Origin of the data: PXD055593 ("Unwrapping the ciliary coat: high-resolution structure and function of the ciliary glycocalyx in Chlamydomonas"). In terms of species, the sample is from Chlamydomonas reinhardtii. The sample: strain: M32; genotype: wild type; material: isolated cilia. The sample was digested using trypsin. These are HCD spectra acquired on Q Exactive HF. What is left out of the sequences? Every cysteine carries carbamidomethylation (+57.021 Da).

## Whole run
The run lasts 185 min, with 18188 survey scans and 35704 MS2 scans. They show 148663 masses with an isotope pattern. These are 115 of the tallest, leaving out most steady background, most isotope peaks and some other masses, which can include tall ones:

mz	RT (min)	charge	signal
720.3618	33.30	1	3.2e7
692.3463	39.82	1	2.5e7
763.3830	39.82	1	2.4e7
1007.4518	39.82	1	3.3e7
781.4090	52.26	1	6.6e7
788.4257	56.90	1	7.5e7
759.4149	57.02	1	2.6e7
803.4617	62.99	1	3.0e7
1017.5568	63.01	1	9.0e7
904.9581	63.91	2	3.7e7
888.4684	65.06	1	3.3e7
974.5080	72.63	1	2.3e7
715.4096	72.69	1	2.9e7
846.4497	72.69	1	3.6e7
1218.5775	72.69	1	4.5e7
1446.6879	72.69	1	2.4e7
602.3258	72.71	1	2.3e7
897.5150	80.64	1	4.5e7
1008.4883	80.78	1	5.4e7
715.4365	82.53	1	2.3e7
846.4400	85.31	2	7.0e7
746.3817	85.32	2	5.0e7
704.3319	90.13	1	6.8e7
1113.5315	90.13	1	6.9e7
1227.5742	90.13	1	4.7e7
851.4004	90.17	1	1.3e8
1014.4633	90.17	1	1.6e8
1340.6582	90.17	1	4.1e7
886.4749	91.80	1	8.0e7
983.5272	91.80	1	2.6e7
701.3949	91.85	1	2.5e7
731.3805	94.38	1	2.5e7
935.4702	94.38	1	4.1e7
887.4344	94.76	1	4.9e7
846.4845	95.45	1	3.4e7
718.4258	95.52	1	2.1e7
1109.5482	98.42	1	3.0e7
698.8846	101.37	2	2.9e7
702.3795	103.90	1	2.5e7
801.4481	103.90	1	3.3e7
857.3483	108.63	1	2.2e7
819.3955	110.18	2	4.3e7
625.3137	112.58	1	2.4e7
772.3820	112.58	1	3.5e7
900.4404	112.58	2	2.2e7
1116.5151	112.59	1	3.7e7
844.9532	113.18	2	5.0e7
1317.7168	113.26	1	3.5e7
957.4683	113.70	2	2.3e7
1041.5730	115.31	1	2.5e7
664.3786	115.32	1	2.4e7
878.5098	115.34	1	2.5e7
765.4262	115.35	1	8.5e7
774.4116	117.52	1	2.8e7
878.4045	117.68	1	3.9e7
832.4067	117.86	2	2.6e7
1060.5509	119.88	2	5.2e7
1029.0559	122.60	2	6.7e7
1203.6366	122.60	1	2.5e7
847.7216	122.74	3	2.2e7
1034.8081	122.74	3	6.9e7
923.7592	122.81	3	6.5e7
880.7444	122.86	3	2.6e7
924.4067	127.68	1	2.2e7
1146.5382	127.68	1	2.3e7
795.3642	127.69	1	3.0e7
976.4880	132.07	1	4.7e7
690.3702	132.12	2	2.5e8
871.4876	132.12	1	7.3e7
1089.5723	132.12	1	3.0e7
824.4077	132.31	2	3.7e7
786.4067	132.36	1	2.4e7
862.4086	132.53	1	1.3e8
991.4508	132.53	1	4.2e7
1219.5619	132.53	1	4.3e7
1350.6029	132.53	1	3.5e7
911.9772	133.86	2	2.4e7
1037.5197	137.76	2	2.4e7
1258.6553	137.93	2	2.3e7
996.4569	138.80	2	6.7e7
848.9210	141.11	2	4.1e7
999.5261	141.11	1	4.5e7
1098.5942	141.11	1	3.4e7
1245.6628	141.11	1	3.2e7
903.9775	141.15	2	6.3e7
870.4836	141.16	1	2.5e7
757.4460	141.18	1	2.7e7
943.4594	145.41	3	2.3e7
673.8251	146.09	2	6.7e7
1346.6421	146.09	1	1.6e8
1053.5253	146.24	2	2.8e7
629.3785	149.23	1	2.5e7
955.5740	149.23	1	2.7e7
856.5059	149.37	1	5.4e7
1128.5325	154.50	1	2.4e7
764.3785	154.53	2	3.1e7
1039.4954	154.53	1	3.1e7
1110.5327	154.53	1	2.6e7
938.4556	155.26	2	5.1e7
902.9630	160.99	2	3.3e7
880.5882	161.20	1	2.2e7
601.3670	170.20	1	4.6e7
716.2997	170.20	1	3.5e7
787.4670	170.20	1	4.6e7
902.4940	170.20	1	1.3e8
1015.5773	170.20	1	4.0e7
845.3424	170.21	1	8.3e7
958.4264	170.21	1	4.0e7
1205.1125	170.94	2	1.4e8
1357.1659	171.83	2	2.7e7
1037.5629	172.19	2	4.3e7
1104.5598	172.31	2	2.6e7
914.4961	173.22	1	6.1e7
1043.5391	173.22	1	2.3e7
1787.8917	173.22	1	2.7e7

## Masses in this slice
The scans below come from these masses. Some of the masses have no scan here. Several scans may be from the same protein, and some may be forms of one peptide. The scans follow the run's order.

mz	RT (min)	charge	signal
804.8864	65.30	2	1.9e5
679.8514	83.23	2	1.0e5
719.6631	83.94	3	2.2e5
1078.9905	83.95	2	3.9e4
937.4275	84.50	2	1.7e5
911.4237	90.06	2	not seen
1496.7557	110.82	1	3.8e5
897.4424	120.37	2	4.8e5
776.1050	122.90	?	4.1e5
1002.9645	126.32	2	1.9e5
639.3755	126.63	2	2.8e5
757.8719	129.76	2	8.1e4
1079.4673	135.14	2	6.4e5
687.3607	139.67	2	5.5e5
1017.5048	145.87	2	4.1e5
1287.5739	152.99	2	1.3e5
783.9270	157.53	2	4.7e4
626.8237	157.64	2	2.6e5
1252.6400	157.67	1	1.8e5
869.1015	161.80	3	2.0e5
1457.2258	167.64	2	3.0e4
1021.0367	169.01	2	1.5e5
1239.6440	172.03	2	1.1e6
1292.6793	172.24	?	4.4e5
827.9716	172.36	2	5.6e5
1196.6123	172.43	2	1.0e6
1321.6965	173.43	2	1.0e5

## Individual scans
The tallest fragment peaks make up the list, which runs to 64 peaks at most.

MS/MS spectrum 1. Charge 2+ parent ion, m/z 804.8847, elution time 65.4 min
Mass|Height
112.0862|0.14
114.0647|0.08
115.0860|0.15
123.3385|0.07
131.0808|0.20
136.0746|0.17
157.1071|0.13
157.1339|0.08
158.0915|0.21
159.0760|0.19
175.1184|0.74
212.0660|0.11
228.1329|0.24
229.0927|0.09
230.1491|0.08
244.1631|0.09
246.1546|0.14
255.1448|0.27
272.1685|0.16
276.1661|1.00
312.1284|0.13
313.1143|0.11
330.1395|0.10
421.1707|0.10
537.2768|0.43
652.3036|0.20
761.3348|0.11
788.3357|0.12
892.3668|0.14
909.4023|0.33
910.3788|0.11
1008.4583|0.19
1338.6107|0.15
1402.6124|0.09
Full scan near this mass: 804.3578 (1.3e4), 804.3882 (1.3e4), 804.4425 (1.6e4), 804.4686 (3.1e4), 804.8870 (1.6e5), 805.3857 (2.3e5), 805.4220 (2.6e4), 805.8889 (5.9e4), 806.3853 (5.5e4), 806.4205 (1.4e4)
Candidate sequences:
#1 SAINNTVQEDYGAAR 99%
Protein: AAA+ ATPase domain-containing protein (CHLRE_16g685450v5, A0A2K3CUR8)
Peak annotations: [(112.0862, "imm R-NH3"), (131.0808, "a2"), (136.0746, "imm Y"), (157.1071, "y1-H2O"), (158.0915, "y1-NH3"), (159.0760, "b2"), (175.1184, "y1"), (228.1329, "internal IN"), (229.0927, "internal NN"), (244.1631, "a3"), (246.1546, "y2"), (312.1284, "internal NNT-H2O"), (330.1395, "internal NNT"), (537.2768, "y5"), (652.3036, "y6"), (909.4023, "y8")]

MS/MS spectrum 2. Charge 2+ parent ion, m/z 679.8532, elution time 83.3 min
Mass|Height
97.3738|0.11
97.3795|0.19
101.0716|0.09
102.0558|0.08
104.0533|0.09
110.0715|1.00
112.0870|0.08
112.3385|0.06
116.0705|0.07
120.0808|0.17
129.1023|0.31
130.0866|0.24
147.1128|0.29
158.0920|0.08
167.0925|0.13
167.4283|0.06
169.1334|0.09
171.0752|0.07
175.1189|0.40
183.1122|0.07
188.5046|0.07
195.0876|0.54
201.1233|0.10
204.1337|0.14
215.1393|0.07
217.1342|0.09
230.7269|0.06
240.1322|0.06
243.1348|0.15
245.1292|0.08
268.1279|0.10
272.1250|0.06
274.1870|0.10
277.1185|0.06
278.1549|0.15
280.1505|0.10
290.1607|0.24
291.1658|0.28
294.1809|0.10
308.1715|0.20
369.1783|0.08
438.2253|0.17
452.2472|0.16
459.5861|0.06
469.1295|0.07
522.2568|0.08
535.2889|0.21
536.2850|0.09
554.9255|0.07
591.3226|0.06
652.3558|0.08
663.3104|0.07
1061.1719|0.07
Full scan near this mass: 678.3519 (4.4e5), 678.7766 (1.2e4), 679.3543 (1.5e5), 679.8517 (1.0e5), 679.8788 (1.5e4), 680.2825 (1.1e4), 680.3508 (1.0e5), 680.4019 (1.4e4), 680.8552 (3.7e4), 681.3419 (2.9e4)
Candidate sequences:
#1 HGLMTVGQPFSGK 99%
Protein: AAA+ ATPase domain-containing protein (CHLRE_16g685450v5, A0A2K3CUR8)
Peak annotations: [(101.0716, "imm Q"), (104.0533, "imm M"), (110.0715, "imm H"), (120.0808, "imm F"), (129.1023, "y1-H2O"), (130.0866, "y1-NH3"), (147.1128, "y1"), (167.0925, "a2"), (183.1122, "internal TV-H2O"), (195.0876, "b2"), (201.1233, "internal TV"), (204.1337, "y2"), (217.1342, "internal PF-CO"), (245.1292, "internal PF"), (290.1607, "b3-H2O"), (291.1658, "y3"), (308.1715, "b3"), (535.2889, "y5")]

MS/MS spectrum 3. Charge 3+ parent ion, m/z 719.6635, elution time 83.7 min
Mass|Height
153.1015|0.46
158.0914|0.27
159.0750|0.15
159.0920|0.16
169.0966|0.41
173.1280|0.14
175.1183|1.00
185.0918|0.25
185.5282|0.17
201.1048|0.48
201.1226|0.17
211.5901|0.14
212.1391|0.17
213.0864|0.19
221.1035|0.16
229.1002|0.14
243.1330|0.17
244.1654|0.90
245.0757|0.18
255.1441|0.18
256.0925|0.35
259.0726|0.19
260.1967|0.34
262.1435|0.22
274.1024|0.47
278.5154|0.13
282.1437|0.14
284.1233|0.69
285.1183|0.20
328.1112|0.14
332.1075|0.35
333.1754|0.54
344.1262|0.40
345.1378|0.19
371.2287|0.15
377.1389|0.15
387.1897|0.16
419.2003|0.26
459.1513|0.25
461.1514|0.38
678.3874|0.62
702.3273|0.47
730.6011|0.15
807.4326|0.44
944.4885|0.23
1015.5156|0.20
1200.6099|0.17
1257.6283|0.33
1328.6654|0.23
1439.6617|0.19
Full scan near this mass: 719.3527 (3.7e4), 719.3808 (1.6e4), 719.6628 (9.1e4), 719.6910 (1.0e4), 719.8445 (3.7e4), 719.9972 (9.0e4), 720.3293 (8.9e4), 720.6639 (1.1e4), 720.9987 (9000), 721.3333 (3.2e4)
Candidate sequences:
#1 PADPMDDSAGGGAAHEGVALYR 90%
Protein: AAA+ ATPase domain-containing protein (CHLRE_16g685450v5, A0A2K3CUR8)
Peak annotations: [(158.0914, "y1-NH3"), (169.0966, "b2"), (175.1183, "y1"), (256.0925, "internal DSA-H2O"), (274.1024, "internal DSA"), (284.1233, "b3"), (344.1262, "internal DPM"), (459.1513, "internal DPMD"), (678.3874, "y6"), (807.4326, "y7"), (944.4885, "y8"), (1200.6099, "y12"), (1257.6283, "y13"), (1328.6654, "y14")]

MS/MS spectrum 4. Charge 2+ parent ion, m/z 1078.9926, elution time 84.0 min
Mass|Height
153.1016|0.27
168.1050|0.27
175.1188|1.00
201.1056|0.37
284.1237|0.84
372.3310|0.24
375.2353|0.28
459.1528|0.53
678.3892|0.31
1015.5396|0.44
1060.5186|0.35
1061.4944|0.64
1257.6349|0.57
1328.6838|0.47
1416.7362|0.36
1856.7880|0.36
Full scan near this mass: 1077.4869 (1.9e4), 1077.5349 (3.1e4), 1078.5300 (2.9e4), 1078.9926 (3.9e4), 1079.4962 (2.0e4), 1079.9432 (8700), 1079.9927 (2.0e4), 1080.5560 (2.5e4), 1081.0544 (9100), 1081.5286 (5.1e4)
Same neutral mass as scan 3, at another charge and at about the same time. Shared peaks include that scan's b3, y1, y6, y13 and y14.
Candidate sequences:
#1 PADPMDDSAGGGAAHEGVALYR 90%
Protein: AAA+ ATPase domain-containing protein (CHLRE_16g685450v5, A0A2K3CUR8)
Peak annotations: [(175.1188, "y1"), (284.1237, "b3"), (459.1528, "internal DPMD"), (678.3892, "y6"), (1015.5396, "y9"), (1257.6349, "y13"), (1328.6838, "y14"), (1856.7880, "y19-NH3")]

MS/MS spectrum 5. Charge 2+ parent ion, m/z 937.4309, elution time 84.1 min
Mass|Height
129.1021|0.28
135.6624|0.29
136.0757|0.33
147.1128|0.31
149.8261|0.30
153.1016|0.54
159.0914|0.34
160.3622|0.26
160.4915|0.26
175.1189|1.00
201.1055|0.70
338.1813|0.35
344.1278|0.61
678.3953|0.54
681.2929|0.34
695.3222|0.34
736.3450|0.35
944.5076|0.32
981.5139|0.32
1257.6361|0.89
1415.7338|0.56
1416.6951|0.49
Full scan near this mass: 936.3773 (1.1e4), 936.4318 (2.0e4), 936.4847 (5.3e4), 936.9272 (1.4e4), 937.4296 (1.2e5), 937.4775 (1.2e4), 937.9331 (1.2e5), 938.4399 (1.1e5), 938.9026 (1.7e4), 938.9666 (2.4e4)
Relative to scan 3, this peptide measures about 283.12 Da lighter. Shared peaks include that scan's y1, y6 and y13.
Candidate sequences:
#1 PMDDSAGGGAAHEGVALYR 90%
Protein: AAA+ ATPase domain-containing protein (CHLRE_16g685450v5, A0A2K3CUR8)
Peak annotations: [(136.0757, "imm Y"), (175.1189, "y1"), (201.1055, "a2"), (338.1813, "y2"), (344.1278, "b3"), (678.3953, "y6"), (1257.6361, "y13")]

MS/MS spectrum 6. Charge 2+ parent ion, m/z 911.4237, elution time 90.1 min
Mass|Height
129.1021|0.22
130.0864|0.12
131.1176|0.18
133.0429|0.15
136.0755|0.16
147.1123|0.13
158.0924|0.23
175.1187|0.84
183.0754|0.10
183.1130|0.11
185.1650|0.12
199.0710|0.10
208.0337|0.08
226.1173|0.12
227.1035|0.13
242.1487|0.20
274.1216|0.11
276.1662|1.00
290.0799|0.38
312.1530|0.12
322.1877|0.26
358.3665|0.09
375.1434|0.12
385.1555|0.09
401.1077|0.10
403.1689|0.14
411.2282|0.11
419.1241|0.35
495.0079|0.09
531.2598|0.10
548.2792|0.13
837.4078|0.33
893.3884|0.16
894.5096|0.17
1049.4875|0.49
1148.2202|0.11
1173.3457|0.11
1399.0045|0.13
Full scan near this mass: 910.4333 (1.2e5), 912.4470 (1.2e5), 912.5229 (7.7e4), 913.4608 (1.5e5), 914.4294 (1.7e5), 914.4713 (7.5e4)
Candidate sequences:
#1 ICEELQPDTTSPEFR 99%
Protein: AAA+ ATPase domain-containing protein (CHLRE_16g685450v5, A0A2K3CUR8)
Peak annotations: [(133.0429, "imm C(cam)"), (158.0924, "y1-NH3"), (175.1187, "y1"), (274.1216, "b2"), (322.1877, "y2"), (385.1555, "b3-H2O"), (419.1241, "internal CEE"), (531.2598, "y4-NH3"), (548.2792, "y4"), (837.4078, "y7"), (1049.4875, "y9")]

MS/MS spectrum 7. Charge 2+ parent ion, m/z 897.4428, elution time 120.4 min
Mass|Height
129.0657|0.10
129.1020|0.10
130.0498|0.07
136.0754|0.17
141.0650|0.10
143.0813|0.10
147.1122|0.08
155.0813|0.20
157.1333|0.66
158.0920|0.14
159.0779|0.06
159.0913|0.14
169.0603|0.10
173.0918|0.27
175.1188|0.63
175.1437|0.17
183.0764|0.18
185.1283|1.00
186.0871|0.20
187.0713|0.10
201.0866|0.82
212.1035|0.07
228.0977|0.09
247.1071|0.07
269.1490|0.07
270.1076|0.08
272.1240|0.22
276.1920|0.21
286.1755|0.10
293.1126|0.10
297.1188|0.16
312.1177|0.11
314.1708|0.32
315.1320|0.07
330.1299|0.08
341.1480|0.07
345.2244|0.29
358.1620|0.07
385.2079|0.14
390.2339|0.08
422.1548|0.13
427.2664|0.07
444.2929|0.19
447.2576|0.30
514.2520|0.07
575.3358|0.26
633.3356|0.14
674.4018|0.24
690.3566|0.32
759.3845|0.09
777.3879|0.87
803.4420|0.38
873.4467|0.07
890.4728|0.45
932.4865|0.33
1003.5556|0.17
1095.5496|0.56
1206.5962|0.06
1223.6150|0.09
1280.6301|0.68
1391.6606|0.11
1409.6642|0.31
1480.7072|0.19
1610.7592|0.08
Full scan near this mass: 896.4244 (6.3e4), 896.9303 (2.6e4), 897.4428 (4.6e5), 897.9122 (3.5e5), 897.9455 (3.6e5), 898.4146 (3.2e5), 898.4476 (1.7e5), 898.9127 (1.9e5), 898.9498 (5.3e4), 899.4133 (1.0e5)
Candidate sequences:
#1 LAEAEGQYEEVMVGLR 99%
Protein: AAA+ ATPase domain-containing protein (CHLRE_16g685450v5, A0A2K3CUR8)
Peak annotations: [(136.0754, "imm Y"), (157.1333, "a2"), (158.0920, "y1-NH3"), (159.0779, "internal EG-CO"), (169.0603, "internal EG-H2O"), (173.0918, "internal AE-CO"), (175.1188, "y1"), (183.0764, "internal AE-H2O"), (185.1283, "b2"), (186.0871, "internal GQ"), (187.0713, "internal EG"), (201.0866, "internal AE"), (272.1240, "internal AEA"), (286.1755, "a3"), (293.1126, "internal YE"), (297.1188, "internal EGQ-H2O"), (312.1177, "internal EAE-H2O"), (314.1708, "b3"), (315.1320, "internal EGQ"), (330.1299, "internal EAE"), (345.2244, "y3"), (358.1620, "internal EEV"), (385.2079, "b4"), (422.1548, "internal YEE"), (427.2664, "y4-NH3"), (444.2929, "y4"), (514.2520, "b5"), (575.3358, "y5"), (674.4018, "y6"), (803.4420, "y7"), (932.4865, "y8"), (1095.5496, "y9"), (1223.6150, "y10"), (1280.6301, "y11"), (1391.6606, "y12-H2O"), (1409.6642, "y12"), (1480.7072, "y13")]

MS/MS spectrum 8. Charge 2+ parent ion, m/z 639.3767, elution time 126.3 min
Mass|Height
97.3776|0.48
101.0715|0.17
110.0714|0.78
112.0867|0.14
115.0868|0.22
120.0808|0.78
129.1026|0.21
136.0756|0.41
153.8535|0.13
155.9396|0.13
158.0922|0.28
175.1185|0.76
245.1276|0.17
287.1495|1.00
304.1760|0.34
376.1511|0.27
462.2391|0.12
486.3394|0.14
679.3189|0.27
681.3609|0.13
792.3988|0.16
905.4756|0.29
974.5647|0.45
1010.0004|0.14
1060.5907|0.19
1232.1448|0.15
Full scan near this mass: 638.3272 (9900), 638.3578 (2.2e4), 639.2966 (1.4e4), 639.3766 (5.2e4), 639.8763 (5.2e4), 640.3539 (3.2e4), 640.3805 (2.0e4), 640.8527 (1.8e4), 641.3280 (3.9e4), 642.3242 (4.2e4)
Candidate sequences:
#1 FRPYDLLVVR 99%
Protein: AAA+ ATPase domain-containing protein (CHLRE_16g685450v5, A0A2K3CUR8)
Peak annotations: [(112.0867, "imm R-NH3"), (120.0808, "imm F"), (136.0756, "imm Y"), (158.0922, "y1-NH3"), (175.1185, "y1"), (287.1495, "b2-NH3"), (304.1760, "b2"), (376.1511, "internal PYD"), (486.3394, "y4"), (679.3189, "b5"), (792.3988, "b6"), (974.5647, "y8")]

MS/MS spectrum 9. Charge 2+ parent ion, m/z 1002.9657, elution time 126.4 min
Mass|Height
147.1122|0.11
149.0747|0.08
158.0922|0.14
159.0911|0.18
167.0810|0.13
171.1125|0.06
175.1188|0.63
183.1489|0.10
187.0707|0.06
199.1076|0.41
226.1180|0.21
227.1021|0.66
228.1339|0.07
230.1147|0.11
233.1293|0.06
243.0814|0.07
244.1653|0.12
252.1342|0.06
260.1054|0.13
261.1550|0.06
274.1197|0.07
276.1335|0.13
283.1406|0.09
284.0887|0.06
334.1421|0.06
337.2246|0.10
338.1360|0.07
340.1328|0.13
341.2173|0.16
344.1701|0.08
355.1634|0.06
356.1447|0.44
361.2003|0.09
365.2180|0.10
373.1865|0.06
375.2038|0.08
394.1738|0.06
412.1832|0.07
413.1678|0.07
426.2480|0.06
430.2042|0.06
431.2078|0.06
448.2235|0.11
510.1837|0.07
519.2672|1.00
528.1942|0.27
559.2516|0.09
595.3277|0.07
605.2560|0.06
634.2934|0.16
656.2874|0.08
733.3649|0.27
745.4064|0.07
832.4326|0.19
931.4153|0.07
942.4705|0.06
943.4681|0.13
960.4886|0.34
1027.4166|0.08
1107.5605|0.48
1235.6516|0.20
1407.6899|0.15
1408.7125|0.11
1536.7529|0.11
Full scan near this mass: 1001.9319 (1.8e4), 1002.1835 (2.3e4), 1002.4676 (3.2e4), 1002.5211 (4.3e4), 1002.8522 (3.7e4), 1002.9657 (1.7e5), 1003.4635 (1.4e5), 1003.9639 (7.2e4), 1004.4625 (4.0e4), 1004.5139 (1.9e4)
Candidate sequences:
#1 (-17.03)-QMPEEGDKFQVVDASWR 99%
Protein: AAA+ ATPase domain-containing protein (CHLRE_16g685450v5, A0A2K3CUR8)
Peak annotations: [(158.0922, "y1-NH3"), (159.0911, "imm W"), (175.1188, "y1"), (187.0707, "internal EG"), (199.1076, "internal PE-CO"), (227.1021, "internal PE"), (228.1339, "internal QV"), (243.0814, "b2"), (274.1197, "internal SW"), (276.1335, "internal FQ"), (338.1360, "internal PEE-H2O"), (340.1328, "b3"), (344.1701, "y2-NH3"), (356.1447, "internal PEE"), (361.2003, "y2"), (375.2038, "internal FQV"), (413.1678, "internal PEEG"), (431.2078, "y3-NH3"), (519.2672, "y4"), (528.1942, "internal PEEGD"), (634.2934, "y5"), (656.2874, "internal PEEGDK"), (733.3649, "y6"), (832.4326, "y7"), (942.4705, "y8-H2O"), (943.4681, "y8-NH3"), (960.4886, "y8"), (1027.4166, "b9-H2O"), (1107.5605, "y9"), (1235.6516, "y10"), (1407.6899, "y12"), (1536.7529, "y13")]

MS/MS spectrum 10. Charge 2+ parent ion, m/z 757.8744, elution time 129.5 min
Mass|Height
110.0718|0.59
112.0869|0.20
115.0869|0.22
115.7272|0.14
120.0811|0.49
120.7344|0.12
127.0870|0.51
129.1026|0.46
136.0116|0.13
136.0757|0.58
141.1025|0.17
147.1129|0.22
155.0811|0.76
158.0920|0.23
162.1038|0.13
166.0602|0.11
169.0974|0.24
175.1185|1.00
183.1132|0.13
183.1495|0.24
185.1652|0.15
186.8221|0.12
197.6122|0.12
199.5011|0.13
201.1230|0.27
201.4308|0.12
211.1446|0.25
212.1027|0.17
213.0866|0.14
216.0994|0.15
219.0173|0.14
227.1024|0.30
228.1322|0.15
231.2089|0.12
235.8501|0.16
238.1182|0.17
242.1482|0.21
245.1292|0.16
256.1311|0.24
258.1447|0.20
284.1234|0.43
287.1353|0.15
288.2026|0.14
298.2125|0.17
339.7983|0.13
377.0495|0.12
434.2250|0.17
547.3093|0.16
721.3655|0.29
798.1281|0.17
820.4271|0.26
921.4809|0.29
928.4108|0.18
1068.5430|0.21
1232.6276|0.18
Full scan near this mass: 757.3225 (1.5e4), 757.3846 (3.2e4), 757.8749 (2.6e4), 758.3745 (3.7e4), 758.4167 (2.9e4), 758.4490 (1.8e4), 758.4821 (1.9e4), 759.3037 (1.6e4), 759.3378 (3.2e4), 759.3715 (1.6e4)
Candidate sequences:
#1 GPEYFTVSATGVMR 99%
Protein: AAA+ ATPase domain-containing protein (CHLRE_16g685450v5, A0A2K3CUR8)
Peak annotations: [(112.0869, "imm R-NH3"), (120.0811, "imm F"), (127.0870, "a2"), (136.0757, "imm Y"), (155.0811, "b2"), (158.0920, "y1-NH3"), (175.1185, "y1"), (183.1132, "internal TV-H2O"), (201.1230, "internal TV"), (227.1024, "internal PE"), (256.1311, "a3"), (258.1447, "internal VSA"), (284.1234, "b3"), (721.3655, "y7"), (820.4271, "y8"), (921.4809, "y9"), (1068.5430, "y10")]

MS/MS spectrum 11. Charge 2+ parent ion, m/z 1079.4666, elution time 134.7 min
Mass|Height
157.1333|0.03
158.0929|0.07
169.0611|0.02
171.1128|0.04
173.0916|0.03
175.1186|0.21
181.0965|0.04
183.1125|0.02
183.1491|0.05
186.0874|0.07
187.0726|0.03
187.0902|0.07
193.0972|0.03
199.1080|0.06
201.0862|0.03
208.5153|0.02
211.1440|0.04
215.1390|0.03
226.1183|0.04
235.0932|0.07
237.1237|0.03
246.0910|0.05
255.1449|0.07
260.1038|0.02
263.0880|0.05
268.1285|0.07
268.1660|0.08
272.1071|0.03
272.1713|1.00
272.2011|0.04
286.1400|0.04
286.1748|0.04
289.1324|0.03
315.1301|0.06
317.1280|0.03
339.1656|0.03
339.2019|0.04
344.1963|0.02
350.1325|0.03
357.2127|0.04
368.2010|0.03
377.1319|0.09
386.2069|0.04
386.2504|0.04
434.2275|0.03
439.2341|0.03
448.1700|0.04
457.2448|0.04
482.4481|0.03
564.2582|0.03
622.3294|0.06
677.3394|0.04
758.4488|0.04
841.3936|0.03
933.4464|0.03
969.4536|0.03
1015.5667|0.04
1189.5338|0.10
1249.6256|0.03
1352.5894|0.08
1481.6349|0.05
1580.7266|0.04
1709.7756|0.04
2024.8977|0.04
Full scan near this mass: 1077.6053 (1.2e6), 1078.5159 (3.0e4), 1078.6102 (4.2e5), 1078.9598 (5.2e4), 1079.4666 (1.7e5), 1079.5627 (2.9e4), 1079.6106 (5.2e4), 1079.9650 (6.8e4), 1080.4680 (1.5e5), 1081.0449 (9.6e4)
Candidate sequences:
#1 MMNAEVEYGYEYLGNSMR with an M+1 precursor 99%
Protein: AAA+ ATPase domain-containing protein (CHLRE_16g685450v5, A0A2K3CUR8)
Peak annotations: [(158.0929, "y1-NH3"), (175.1186, "y1"), (235.0932, "a2"), (263.0880, "b2"), (289.1324, "y2-NH3"), (315.1301, "internal NAE"), (317.1280, "internal MNA"), (350.1325, "internal EYG"), (377.1319, "b3"), (448.1700, "b4"), (564.2582, "y5"), (677.3394, "y6"), (969.4536, "y8"), (1189.5338, "y10"), (1352.5894, "y11"), (1481.6349, "y12"), (1580.7266, "y13"), (1709.7756, "y14")]

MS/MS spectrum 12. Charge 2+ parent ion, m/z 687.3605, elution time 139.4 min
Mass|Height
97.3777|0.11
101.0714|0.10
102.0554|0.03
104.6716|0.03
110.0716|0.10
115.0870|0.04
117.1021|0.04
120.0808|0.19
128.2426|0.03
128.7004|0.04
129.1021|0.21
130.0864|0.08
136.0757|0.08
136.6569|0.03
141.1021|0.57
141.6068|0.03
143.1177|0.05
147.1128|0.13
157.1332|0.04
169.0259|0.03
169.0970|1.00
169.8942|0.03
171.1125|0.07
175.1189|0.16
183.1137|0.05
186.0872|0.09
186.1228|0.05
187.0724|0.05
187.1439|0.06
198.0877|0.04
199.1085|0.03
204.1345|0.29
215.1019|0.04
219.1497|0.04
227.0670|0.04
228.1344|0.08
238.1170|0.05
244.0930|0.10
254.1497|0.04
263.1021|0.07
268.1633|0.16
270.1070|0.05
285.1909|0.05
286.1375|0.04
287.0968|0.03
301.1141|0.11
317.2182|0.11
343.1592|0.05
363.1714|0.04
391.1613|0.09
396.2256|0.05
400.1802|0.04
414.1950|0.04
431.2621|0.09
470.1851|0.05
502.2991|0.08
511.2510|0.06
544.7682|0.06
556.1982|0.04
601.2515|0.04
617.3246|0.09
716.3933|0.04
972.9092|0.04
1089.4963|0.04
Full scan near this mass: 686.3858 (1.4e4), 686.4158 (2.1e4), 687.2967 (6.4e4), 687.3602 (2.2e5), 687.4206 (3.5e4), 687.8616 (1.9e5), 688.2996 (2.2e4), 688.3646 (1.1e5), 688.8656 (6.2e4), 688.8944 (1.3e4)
Candidate sequences:
#1 PAVQDFVDANLGK 99%
Protein: AAA+ ATPase domain-containing protein (CHLRE_16g685450v5, A0A2K3CUR8)
Peak annotations: [(101.0714, "imm Q"), (120.0808, "imm F"), (129.1021, "y1-H2O"), (130.0864, "y1-NH3"), (141.1021, "a2"), (143.1177, "internal AV-CO"), (147.1128, "y1"), (169.0970, "b2"), (171.1125, "internal AV"), (186.0872, "internal AN"), (186.1228, "y2-H2O"), (187.0724, "internal DA"), (204.1345, "y2"), (215.1019, "internal VD"), (228.1344, "internal VQ"), (244.0930, "internal QD"), (263.1021, "internal DF"), (268.1633, "b3"), (286.1375, "internal VDA"), (301.1141, "internal DAN"), (317.2182, "y3"), (343.1592, "internal VQD"), (391.1613, "internal QDF"), (396.2256, "b4"), (400.1802, "internal VDAN"), (414.1950, "internal AVQD"), (431.2621, "y4"), (502.2991, "y5"), (511.2510, "b5"), (544.7682, "y10-H2O++"), (617.3246, "y6"), (716.3933, "y7")]

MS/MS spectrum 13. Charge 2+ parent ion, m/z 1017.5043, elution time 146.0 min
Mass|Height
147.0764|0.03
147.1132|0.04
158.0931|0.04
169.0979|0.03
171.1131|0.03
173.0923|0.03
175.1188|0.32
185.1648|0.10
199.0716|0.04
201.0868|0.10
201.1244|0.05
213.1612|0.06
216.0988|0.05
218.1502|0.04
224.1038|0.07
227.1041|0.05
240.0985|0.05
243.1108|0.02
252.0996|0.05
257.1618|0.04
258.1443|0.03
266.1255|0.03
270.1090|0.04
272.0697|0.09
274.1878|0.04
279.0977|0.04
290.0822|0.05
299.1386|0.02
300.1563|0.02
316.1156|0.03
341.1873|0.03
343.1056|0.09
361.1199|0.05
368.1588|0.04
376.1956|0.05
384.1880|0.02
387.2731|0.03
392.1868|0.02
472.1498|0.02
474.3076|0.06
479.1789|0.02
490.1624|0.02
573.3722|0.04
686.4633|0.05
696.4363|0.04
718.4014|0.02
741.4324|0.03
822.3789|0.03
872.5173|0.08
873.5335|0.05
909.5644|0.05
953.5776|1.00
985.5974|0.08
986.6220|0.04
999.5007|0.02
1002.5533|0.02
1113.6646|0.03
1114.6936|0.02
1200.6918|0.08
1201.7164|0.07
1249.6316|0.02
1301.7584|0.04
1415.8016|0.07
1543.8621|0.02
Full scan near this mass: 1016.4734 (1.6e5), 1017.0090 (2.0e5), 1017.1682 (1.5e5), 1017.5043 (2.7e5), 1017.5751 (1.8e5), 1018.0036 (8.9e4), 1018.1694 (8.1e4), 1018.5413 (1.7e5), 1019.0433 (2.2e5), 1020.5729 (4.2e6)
Candidate sequences:
#1 ECAEQNTSQLGEIVSLVR with an M+1 precursor 98%
Protein: AAA+ ATPase domain-containing protein (CHLRE_16g685450v5, A0A2K3CUR8)
Peak annotations: [(158.0931, "y1-NH3"), (175.1188, "y1"), (257.1618, "y2-NH3"), (272.0697, "b2-H2O"), (274.1878, "y2"), (290.0822, "b2"), (300.1563, "internal LGE"), (343.1056, "b3-H2O"), (361.1199, "b3"), (387.2731, "y3"), (472.1498, "b4-H2O"), (474.3076, "y4"), (490.1624, "b4"), (573.3722, "y5"), (686.4633, "y6"), (872.5173, "y8"), (985.5974, "y9"), (1113.6646, "y10"), (1200.6918, "y11"), (1301.7584, "y12"), (1415.8016, "y13"), (1543.8621, "y14")]

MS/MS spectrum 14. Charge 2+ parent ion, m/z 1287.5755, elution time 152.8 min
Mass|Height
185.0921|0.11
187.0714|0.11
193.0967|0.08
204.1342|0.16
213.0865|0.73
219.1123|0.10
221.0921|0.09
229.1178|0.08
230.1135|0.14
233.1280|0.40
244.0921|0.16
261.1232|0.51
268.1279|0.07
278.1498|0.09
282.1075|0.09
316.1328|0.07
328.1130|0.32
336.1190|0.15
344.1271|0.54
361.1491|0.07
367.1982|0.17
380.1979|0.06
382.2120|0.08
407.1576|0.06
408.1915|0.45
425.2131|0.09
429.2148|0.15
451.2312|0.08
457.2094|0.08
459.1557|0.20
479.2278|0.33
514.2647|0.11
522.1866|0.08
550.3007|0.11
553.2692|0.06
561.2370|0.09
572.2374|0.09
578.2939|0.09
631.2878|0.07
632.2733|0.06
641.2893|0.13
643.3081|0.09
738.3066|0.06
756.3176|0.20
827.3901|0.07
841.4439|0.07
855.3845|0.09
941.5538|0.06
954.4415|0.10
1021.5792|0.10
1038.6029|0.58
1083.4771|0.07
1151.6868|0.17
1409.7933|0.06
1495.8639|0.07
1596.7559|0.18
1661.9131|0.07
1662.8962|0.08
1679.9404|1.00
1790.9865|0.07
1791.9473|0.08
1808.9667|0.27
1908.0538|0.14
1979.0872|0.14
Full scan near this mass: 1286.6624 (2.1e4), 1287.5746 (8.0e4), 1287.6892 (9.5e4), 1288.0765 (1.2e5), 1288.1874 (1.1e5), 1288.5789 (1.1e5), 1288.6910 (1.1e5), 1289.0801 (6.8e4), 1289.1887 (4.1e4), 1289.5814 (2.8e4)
Candidate sequences:
#1 DAGYDPDMIPGINSGDDVVEFYGK 90%
Protein: AAA+ ATPase domain-containing protein (CHLRE_16g685450v5, A0A2K3CUR8)
Peak annotations: [(187.0714, "b2"), (204.1342, "y2"), (244.0921, "b3"), (367.1982, "y3"), (407.1576, "b4"), (514.2647, "y4"), (522.1866, "b5"), (643.3081, "y5"), (841.4439, "y7"), (1596.7559, "y15")]
Probable second peptide in the scan: STPYFAVEPSSGTVLPGGNVQVLVR, charge 2, m/z 1287.69; its peaks: y9 941.5538, y10 1038.6029, y11 1151.6868, y15 1495.8639, y17 1679.9404, y19 1908.0538, y20 1979.0872

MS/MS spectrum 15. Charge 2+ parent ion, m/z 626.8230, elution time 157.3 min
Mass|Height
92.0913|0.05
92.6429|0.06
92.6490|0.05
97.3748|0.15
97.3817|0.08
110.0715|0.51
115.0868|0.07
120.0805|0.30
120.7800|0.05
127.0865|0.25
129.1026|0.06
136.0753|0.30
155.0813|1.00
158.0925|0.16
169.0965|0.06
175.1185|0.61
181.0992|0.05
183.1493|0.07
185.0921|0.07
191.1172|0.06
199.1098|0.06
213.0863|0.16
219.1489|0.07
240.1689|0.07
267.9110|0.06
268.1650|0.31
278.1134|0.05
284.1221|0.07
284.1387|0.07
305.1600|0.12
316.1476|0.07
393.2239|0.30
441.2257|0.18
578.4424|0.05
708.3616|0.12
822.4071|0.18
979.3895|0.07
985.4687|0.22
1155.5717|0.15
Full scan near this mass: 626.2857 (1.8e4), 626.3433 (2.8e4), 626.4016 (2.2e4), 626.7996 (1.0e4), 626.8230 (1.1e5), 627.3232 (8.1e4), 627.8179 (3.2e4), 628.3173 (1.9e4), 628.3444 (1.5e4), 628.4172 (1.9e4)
Candidate sequences:
#1 PGLYNSLDAFR 99%
Protein: AAA+ ATPase domain-containing protein (CHLRE_16g685450v5, A0A2K3CUR8)
Peak annotations: [(120.0805, "imm F"), (127.0865, "a2"), (136.0753, "imm Y"), (155.0813, "b2"), (158.0925, "y1-NH3"), (175.1185, "y1"), (240.1689, "a3"), (268.1650, "b3"), (278.1134, "internal YN"), (305.1600, "y2-NH3"), (316.1476, "internal SLD"), (393.2239, "y3"), (708.3616, "y6"), (822.4071, "y7"), (985.4687, "y8"), (1155.5717, "y10")]

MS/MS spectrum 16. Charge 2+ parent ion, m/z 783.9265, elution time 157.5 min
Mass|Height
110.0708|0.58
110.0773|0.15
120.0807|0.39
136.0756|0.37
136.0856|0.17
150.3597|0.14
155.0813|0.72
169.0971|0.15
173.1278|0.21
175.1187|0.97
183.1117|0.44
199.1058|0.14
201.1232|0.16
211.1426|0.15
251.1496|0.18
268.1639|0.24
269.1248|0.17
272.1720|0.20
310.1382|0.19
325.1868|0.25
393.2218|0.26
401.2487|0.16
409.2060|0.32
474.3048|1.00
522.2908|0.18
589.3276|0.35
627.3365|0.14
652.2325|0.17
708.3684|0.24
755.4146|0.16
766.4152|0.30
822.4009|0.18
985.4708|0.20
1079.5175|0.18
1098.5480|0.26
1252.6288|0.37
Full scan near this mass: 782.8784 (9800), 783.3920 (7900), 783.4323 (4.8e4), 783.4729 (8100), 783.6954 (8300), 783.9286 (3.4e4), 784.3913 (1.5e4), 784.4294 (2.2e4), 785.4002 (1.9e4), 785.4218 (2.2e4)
Candidate sequences:
#1 VTLPGLYNSLDAFR with an M+1 precursor 99%
Protein: AAA+ ATPase domain-containing protein (CHLRE_16g685450v5, A0A2K3CUR8)
Peak annotations: [(120.0807, "imm F"), (136.0756, "imm Y"), (173.1278, "a2"), (175.1187, "y1"), (183.1117, "b2-H2O"), (201.1232, "b2"), (268.1639, "internal LPG"), (393.2218, "y3"), (708.3684, "y6"), (822.4009, "y7"), (985.4708, "y8"), (1098.5480, "y9"), (1252.6288, "y11")]

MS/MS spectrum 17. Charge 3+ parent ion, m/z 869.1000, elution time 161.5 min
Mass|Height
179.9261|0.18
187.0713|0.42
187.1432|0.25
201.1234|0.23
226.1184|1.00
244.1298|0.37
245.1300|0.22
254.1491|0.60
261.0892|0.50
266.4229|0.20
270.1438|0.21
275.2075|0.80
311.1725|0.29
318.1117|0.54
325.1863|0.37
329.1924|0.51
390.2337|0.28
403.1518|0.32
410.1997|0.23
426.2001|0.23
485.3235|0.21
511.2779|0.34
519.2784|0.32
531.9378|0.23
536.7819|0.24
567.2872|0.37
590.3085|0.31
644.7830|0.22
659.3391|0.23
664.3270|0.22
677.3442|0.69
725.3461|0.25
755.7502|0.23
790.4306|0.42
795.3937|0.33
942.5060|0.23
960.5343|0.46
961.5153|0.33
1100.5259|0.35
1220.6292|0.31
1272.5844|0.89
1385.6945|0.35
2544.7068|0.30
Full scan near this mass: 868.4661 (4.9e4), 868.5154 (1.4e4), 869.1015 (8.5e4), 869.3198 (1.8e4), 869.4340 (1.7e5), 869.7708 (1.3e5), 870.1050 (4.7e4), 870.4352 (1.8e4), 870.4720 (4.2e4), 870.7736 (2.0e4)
Candidate sequences:
#1 ATVSAHLDTGFDGLMEGLLSAEDKK 99%
Protein: AAA+ ATPase domain-containing protein (CHLRE_16g685450v5, A0A2K3CUR8)
Peak annotations: [(187.0713, "internal EG"), (201.1234, "internal TV"), (244.1298, "internal DK"), (245.1300, "internal LM"), (254.1491, "b3-H2O"), (261.0892, "internal ME"), (275.2075, "y2"), (318.1117, "internal MEG"), (390.2337, "y3"), (519.2784, "y4"), (536.7819, "y10-NH3++"), (567.2872, "b6"), (590.3085, "y5"), (659.3391, "y6-H2O"), (677.3442, "y6"), (790.4306, "y7"), (795.3937, "b8"), (960.5343, "y9"), (1100.5259, "b11"), (1220.6292, "y11"), (1272.5844, "b13")]

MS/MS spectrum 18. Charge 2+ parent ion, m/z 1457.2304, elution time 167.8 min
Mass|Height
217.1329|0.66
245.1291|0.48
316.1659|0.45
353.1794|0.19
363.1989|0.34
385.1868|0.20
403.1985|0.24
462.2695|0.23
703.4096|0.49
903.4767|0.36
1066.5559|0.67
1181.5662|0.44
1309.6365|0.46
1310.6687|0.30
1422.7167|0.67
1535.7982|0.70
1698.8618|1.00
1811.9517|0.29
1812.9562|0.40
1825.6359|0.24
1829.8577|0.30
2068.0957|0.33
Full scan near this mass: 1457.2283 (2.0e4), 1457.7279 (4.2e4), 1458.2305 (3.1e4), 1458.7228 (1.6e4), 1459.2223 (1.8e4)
Candidate sequences:
#1 NTPFASNNQQLYLLQDYAELQVSTR 99%
Protein: AAA+ ATPase domain-containing protein (CHLRE_16g685450v5, A0A2K3CUR8)
Peak annotations: [(217.1329, "internal PF-CO"), (245.1291, "internal PF"), (316.1659, "internal PFA"), (363.1989, "y3"), (403.1985, "internal PFAS"), (462.2695, "y4"), (703.4096, "y6"), (903.4767, "y8"), (1066.5559, "y9"), (1181.5662, "y10"), (1309.6365, "y11"), (1422.7167, "y12"), (1535.7982, "y13"), (1698.8618, "y14"), (1811.9517, "y15"), (1812.9562, "y15 13C"), (1829.8577, "b16-H2O"), (2068.0957, "y17")]

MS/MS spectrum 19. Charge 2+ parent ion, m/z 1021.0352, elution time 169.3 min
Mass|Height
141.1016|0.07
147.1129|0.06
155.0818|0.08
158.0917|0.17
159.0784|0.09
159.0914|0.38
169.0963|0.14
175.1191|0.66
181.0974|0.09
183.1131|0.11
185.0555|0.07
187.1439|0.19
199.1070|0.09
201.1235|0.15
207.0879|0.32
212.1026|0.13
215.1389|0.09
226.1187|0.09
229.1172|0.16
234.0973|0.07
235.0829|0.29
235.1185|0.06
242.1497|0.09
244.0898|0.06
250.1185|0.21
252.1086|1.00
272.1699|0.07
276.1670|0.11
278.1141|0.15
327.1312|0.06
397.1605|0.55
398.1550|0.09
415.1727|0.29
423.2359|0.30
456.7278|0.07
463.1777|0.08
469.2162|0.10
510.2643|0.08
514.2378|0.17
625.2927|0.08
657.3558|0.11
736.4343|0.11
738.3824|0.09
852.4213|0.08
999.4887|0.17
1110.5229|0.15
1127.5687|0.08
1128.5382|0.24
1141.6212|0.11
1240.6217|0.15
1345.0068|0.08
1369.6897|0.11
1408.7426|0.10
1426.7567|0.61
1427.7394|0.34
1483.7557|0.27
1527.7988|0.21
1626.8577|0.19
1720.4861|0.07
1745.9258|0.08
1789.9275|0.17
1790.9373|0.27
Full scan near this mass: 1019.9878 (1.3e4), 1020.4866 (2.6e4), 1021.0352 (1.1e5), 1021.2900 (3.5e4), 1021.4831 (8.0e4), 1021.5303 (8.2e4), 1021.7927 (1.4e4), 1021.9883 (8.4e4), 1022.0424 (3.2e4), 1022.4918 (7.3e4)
Candidate sequences:
#1 HNYVTPTSYLELISTFR 90%
Protein: AAA+ ATPase domain-containing protein (CHLRE_16g685450v5, A0A2K3CUR8)
Peak annotations: [(158.0917, "y1-NH3"), (175.1191, "y1"), (181.0974, "internal TP-H2O"), (183.1131, "internal VT-H2O"), (199.1070, "internal TP"), (201.1235, "internal VT"), (234.0973, "b2-H2O"), (235.0829, "b2-NH3"), (250.1185, "internal NY-CO"), (252.1086, "b2"), (278.1141, "internal NY"), (397.1605, "b3-H2O"), (415.1727, "b3"), (423.2359, "y3"), (510.2643, "y4"), (514.2378, "b4"), (736.4343, "y6"), (1141.6212, "y9"), (1408.7426, "y12-H2O"), (1426.7567, "y12"), (1527.7988, "y13"), (1626.8577, "y14"), (1789.9275, "y15"), (1790.9373, "y15 13C")]

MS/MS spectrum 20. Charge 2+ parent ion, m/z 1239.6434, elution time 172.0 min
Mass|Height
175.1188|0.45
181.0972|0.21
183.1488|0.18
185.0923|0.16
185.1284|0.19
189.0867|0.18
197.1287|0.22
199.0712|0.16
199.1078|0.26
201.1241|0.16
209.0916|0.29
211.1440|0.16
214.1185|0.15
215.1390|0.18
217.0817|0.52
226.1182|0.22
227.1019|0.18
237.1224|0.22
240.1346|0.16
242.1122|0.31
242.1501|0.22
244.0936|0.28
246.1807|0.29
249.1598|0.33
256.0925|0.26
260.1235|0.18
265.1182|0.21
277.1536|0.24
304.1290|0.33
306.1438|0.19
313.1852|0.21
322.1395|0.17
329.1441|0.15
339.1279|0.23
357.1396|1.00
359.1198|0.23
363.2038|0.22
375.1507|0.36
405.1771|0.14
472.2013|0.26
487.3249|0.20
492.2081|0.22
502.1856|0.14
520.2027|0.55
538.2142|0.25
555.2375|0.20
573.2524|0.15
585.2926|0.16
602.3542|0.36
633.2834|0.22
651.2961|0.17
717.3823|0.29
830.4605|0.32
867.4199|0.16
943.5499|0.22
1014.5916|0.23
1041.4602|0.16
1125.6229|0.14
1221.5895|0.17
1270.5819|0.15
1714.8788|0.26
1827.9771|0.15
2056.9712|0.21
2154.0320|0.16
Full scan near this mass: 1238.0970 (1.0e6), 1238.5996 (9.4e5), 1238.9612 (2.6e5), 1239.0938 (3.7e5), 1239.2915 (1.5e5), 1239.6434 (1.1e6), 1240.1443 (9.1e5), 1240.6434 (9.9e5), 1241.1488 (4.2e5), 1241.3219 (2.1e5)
Candidate sequences:
#1 DTGTYILGGTDEIQALLDDQIVK 99%
Protein: AAA+ ATPase domain-containing protein (CHLRE_16g685450v5, A0A2K3CUR8)
Peak annotations: [(185.1284, "internal AL"), (189.0867, "a2"), (199.0712, "b2-H2O"), (217.0817, "b2"), (237.1224, "internal TY-CO"), (242.1122, "internal TGT-H2O"), (242.1501, "internal IQ"), (244.0936, "internal DQ"), (246.1807, "y2"), (249.1598, "internal YI-CO"), (256.0925, "b3-H2O"), (260.1235, "internal TGT"), (265.1182, "internal TY"), (277.1536, "internal YI"), (304.1290, "internal GTY-H2O"), (313.1852, "internal IQA"), (322.1395, "internal GTY"), (357.1396, "b4-H2O"), (359.1198, "internal DDQ"), (375.1507, "b4"), (472.2013, "internal LDDQ"), (487.3249, "y4"), (520.2027, "b5-H2O"), (538.2142, "b5"), (602.3542, "y5"), (633.2834, "b6-H2O"), (651.2961, "b6"), (717.3823, "y6"), (830.4605, "y7"), (943.5499, "y8"), (1014.5916, "y9"), (1125.6229, "y10-NH3"), (1714.8788, "y16"), (1827.9771, "y17")]

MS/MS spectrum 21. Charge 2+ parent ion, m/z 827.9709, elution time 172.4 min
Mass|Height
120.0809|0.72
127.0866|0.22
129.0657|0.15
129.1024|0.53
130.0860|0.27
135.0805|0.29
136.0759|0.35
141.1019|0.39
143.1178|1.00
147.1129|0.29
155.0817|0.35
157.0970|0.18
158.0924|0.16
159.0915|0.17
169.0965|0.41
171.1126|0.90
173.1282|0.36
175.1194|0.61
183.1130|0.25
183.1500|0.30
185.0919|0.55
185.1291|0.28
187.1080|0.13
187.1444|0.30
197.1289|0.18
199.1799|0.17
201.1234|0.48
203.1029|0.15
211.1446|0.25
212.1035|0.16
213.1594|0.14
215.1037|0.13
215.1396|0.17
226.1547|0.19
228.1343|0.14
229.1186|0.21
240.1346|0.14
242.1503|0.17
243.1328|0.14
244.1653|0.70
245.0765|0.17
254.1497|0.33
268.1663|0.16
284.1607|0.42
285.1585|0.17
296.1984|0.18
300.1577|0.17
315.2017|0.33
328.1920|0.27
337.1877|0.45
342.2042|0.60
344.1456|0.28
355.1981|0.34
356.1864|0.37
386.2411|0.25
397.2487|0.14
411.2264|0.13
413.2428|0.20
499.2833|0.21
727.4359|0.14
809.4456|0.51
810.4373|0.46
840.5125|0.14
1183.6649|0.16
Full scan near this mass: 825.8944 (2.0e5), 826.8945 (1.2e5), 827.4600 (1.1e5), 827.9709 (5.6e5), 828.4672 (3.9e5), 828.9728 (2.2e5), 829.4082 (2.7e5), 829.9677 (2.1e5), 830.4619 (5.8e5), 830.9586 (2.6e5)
Candidate sequences:
#1 AVTTVEDVLDLLAAPK 99%
Protein: AAA+ ATPase domain-containing protein (CHLRE_16g685450v5, A0A2K3CUR8)
Peak annotations: [(129.1024, "y1-H2O"), (130.0860, "y1-NH3"), (143.1178, "a2"), (147.1129, "y1"), (171.1126, "b2"), (226.1547, "y2-H2O"), (240.1346, "internal AAP"), (244.1653, "y2"), (254.1497, "b3-H2O"), (315.2017, "y3"), (342.2042, "internal LDL"), (344.1456, "internal VED"), (355.1981, "b4-H2O"), (386.2411, "y4"), (413.2428, "internal DLLA"), (727.4359, "y7"), (840.5125, "y8"), (1183.6649, "y11")]

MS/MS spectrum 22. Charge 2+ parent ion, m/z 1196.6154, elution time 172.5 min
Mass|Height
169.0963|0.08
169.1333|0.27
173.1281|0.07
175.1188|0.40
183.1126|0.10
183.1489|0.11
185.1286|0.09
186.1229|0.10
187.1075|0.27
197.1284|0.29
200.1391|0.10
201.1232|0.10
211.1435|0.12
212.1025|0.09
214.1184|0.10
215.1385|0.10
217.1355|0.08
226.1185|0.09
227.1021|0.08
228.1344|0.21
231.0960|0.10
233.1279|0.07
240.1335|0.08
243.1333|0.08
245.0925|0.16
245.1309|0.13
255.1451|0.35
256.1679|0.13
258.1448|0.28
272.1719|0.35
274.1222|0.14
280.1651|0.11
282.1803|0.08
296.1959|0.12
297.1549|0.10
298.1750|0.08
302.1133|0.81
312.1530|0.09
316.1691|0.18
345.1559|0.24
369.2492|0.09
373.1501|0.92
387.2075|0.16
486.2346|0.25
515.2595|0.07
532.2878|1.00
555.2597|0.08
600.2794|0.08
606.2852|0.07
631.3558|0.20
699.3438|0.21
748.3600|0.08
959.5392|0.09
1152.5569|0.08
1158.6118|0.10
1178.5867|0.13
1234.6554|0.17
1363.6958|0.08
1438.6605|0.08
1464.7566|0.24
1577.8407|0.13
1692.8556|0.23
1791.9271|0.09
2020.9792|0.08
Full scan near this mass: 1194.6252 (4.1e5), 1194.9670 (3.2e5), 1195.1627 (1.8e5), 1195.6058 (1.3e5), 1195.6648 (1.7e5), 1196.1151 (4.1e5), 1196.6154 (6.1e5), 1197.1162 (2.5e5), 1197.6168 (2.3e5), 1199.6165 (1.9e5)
Candidate sequences:
#1 LMAALLTEDFGAPLSIAAMAAADK with an M+1 precursor 60%
Protein: AAA+ ATPase domain-containing protein (CHLRE_16g685450v5, A0A2K3CUR8), if the peptide is right
Peak annotations: [(217.1355, "a2"), (245.1309, "b2"), (316.1691, "b3"), (387.2075, "b4"), (606.2852, "y6"), (748.3600, "y8"), (1158.6118, "y12")]

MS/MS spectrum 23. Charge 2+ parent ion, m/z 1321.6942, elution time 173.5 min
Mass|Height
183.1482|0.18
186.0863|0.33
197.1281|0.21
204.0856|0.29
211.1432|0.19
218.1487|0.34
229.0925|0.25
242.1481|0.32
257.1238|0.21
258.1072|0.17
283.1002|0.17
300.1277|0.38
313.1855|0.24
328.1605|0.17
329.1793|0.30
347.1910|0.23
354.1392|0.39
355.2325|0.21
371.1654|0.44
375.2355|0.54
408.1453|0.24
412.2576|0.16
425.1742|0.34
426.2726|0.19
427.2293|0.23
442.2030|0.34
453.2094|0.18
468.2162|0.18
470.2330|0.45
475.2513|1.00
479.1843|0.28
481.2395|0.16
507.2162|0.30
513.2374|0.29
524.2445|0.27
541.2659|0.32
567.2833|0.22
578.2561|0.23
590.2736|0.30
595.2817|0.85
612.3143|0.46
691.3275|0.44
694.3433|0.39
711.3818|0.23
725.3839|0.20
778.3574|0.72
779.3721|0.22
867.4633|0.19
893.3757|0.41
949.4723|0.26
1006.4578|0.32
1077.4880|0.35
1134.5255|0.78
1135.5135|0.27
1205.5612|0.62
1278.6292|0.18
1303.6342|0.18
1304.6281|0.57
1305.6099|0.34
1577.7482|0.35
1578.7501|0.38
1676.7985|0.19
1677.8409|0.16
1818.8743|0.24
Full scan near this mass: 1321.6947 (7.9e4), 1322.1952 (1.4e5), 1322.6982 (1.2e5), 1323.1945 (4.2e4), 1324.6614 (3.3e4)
Candidate sequences:
#1 VANNAAAVLAAVSSVVAGALDSTDGAEAK 99%
Protein: AAA+ ATPase domain-containing protein (CHLRE_16g685450v5, A0A2K3CUR8)
Peak annotations: [(186.0863, "internal AN"), (218.1487, "y2"), (229.0925, "internal NN"), (242.1481, "internal AAV"), (257.1238, "internal NAA"), (258.1072, "internal GAE"), (300.1277, "internal ANN"), (313.1855, "internal AAAV"), (328.1605, "internal NAAA"), (329.1793, "y3-H2O"), (347.1910, "y3"), (355.2325, "internal AAVL"), (371.1654, "internal ANNA"), (453.2094, "b5-NH3"), (470.2330, "b5"), (475.2513, "y5"), (524.2445, "b6-NH3"), (541.2659, "b6"), (590.2736, "y6"), (595.2817, "b7-NH3"), (612.3143, "b7"), (691.3275, "y7"), (694.3433, "b8-NH3"), (711.3818, "b8"), (778.3574, "y8"), (893.3757, "y9"), (1006.4578, "y10"), (1077.4880, "y11"), (1134.5255, "y12"), (1205.5612, "y13"), (1304.6281, "y14"), (1577.7482, "y17"), (1578.7501, "y17 13C"), (1676.7985, "y18"), (1818.8743, "y20")]

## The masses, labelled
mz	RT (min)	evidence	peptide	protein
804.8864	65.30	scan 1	SAINNTVQEDYGAAR	AAA+ ATPase domain-containing protein (A0A2K3CUR8)
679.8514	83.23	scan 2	HGLMTVGQPFSGK	AAA+ ATPase domain-containing protein (A0A2K3CUR8)
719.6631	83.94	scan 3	PADPMDDSAGGGAAHEGVALYR	AAA+ ATPase domain-containing protein (A0A2K3CUR8)
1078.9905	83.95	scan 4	PADPMDDSAGGGAAHEGVALYR	AAA+ ATPase domain-containing protein (A0A2K3CUR8)
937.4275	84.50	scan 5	PMDDSAGGGAAHEGVALYR	AAA+ ATPase domain-containing protein (A0A2K3CUR8)
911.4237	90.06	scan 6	ICEELQPDTTSPEFR	AAA+ ATPase domain-containing protein (A0A2K3CUR8)
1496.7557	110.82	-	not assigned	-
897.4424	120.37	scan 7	LAEAEGQYEEVMVGLR	AAA+ ATPase domain-containing protein (A0A2K3CUR8)
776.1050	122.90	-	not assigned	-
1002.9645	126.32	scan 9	(-17.03)-QMPEEGDKFQVVDASWR	AAA+ ATPase domain-containing protein (A0A2K3CUR8)
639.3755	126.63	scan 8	FRPYDLLVVR	AAA+ ATPase domain-containing protein (A0A2K3CUR8)
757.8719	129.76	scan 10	GPEYFTVSATGVMR	AAA+ ATPase domain-containing protein (A0A2K3CUR8)
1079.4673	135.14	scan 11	MMNAEVEYGYEYLGNSMR with an M+1 precursor	AAA+ ATPase domain-containing protein (A0A2K3CUR8)
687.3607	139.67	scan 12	PAVQDFVDANLGK	AAA+ ATPase domain-containing protein (A0A2K3CUR8)
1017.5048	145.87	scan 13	ECAEQNTSQLGEIVSLVR with an M+1 precursor	AAA+ ATPase domain-containing protein (A0A2K3CUR8)
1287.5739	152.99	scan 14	DAGYDPDMIPGINSGDDVVEFYGK	AAA+ ATPase domain-containing protein (A0A2K3CUR8)
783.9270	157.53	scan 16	VTLPGLYNSLDAFR with an M+1 precursor	AAA+ ATPase domain-containing protein (A0A2K3CUR8)
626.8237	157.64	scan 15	PGLYNSLDAFR	AAA+ ATPase domain-containing protein (A0A2K3CUR8)
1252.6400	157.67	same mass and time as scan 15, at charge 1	PGLYNSLDAFR	AAA+ ATPase domain-containing protein (A0A2K3CUR8)
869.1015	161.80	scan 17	ATVSAHLDTGFDGLMEGLLSAEDKK	AAA+ ATPase domain-containing protein (A0A2K3CUR8)
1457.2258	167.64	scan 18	NTPFASNNQQLYLLQDYAELQVSTR	AAA+ ATPase domain-containing protein (A0A2K3CUR8)
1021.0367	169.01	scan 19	HNYVTPTSYLELISTFR	AAA+ ATPase domain-containing protein (A0A2K3CUR8)
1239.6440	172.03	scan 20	DTGTYILGGTDEIQALLDDQIVK	AAA+ ATPase domain-containing protein (A0A2K3CUR8)
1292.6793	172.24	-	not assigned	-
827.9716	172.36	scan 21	AVTTVEDVLDLLAAPK	AAA+ ATPase domain-containing protein (A0A2K3CUR8)
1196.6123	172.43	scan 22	LMAALLTEDFGAPLSIAAMAAADK with an M+1 precursor (uncertain)	AAA+ ATPase domain-containing protein (A0A2K3CUR8), if the peptide is right
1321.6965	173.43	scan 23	VANNAAAVLAAVSSVVAGALDSTDGAEAK	AAA+ ATPase domain-containing protein (A0A2K3CUR8)

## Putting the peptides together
- Scans 1, 2, 3, 4, 5, 6, 7, 8, 9, 10, 11, 12, 13, 14, 15, 16, 17, 18, 19, 20, 21 and 23: 21 peptides of AAA+ ATPase domain-containing protein (CHLRE_16g685450v5, A0A2K3CUR8). These scans cover residues 149-172, 193-202, 207-220, 306-330, 436-451, 539-553, 996-1018, 1074-1090, 1282-1299, 1369-1386, 1689-1701, 1939-1967, 2355-2376, 2406-2430, 2728-2744, 2989-3004, 3540-3553, 3568-3580 and 3675-3689 of its 4209 residues. Scan 22 may belong here too.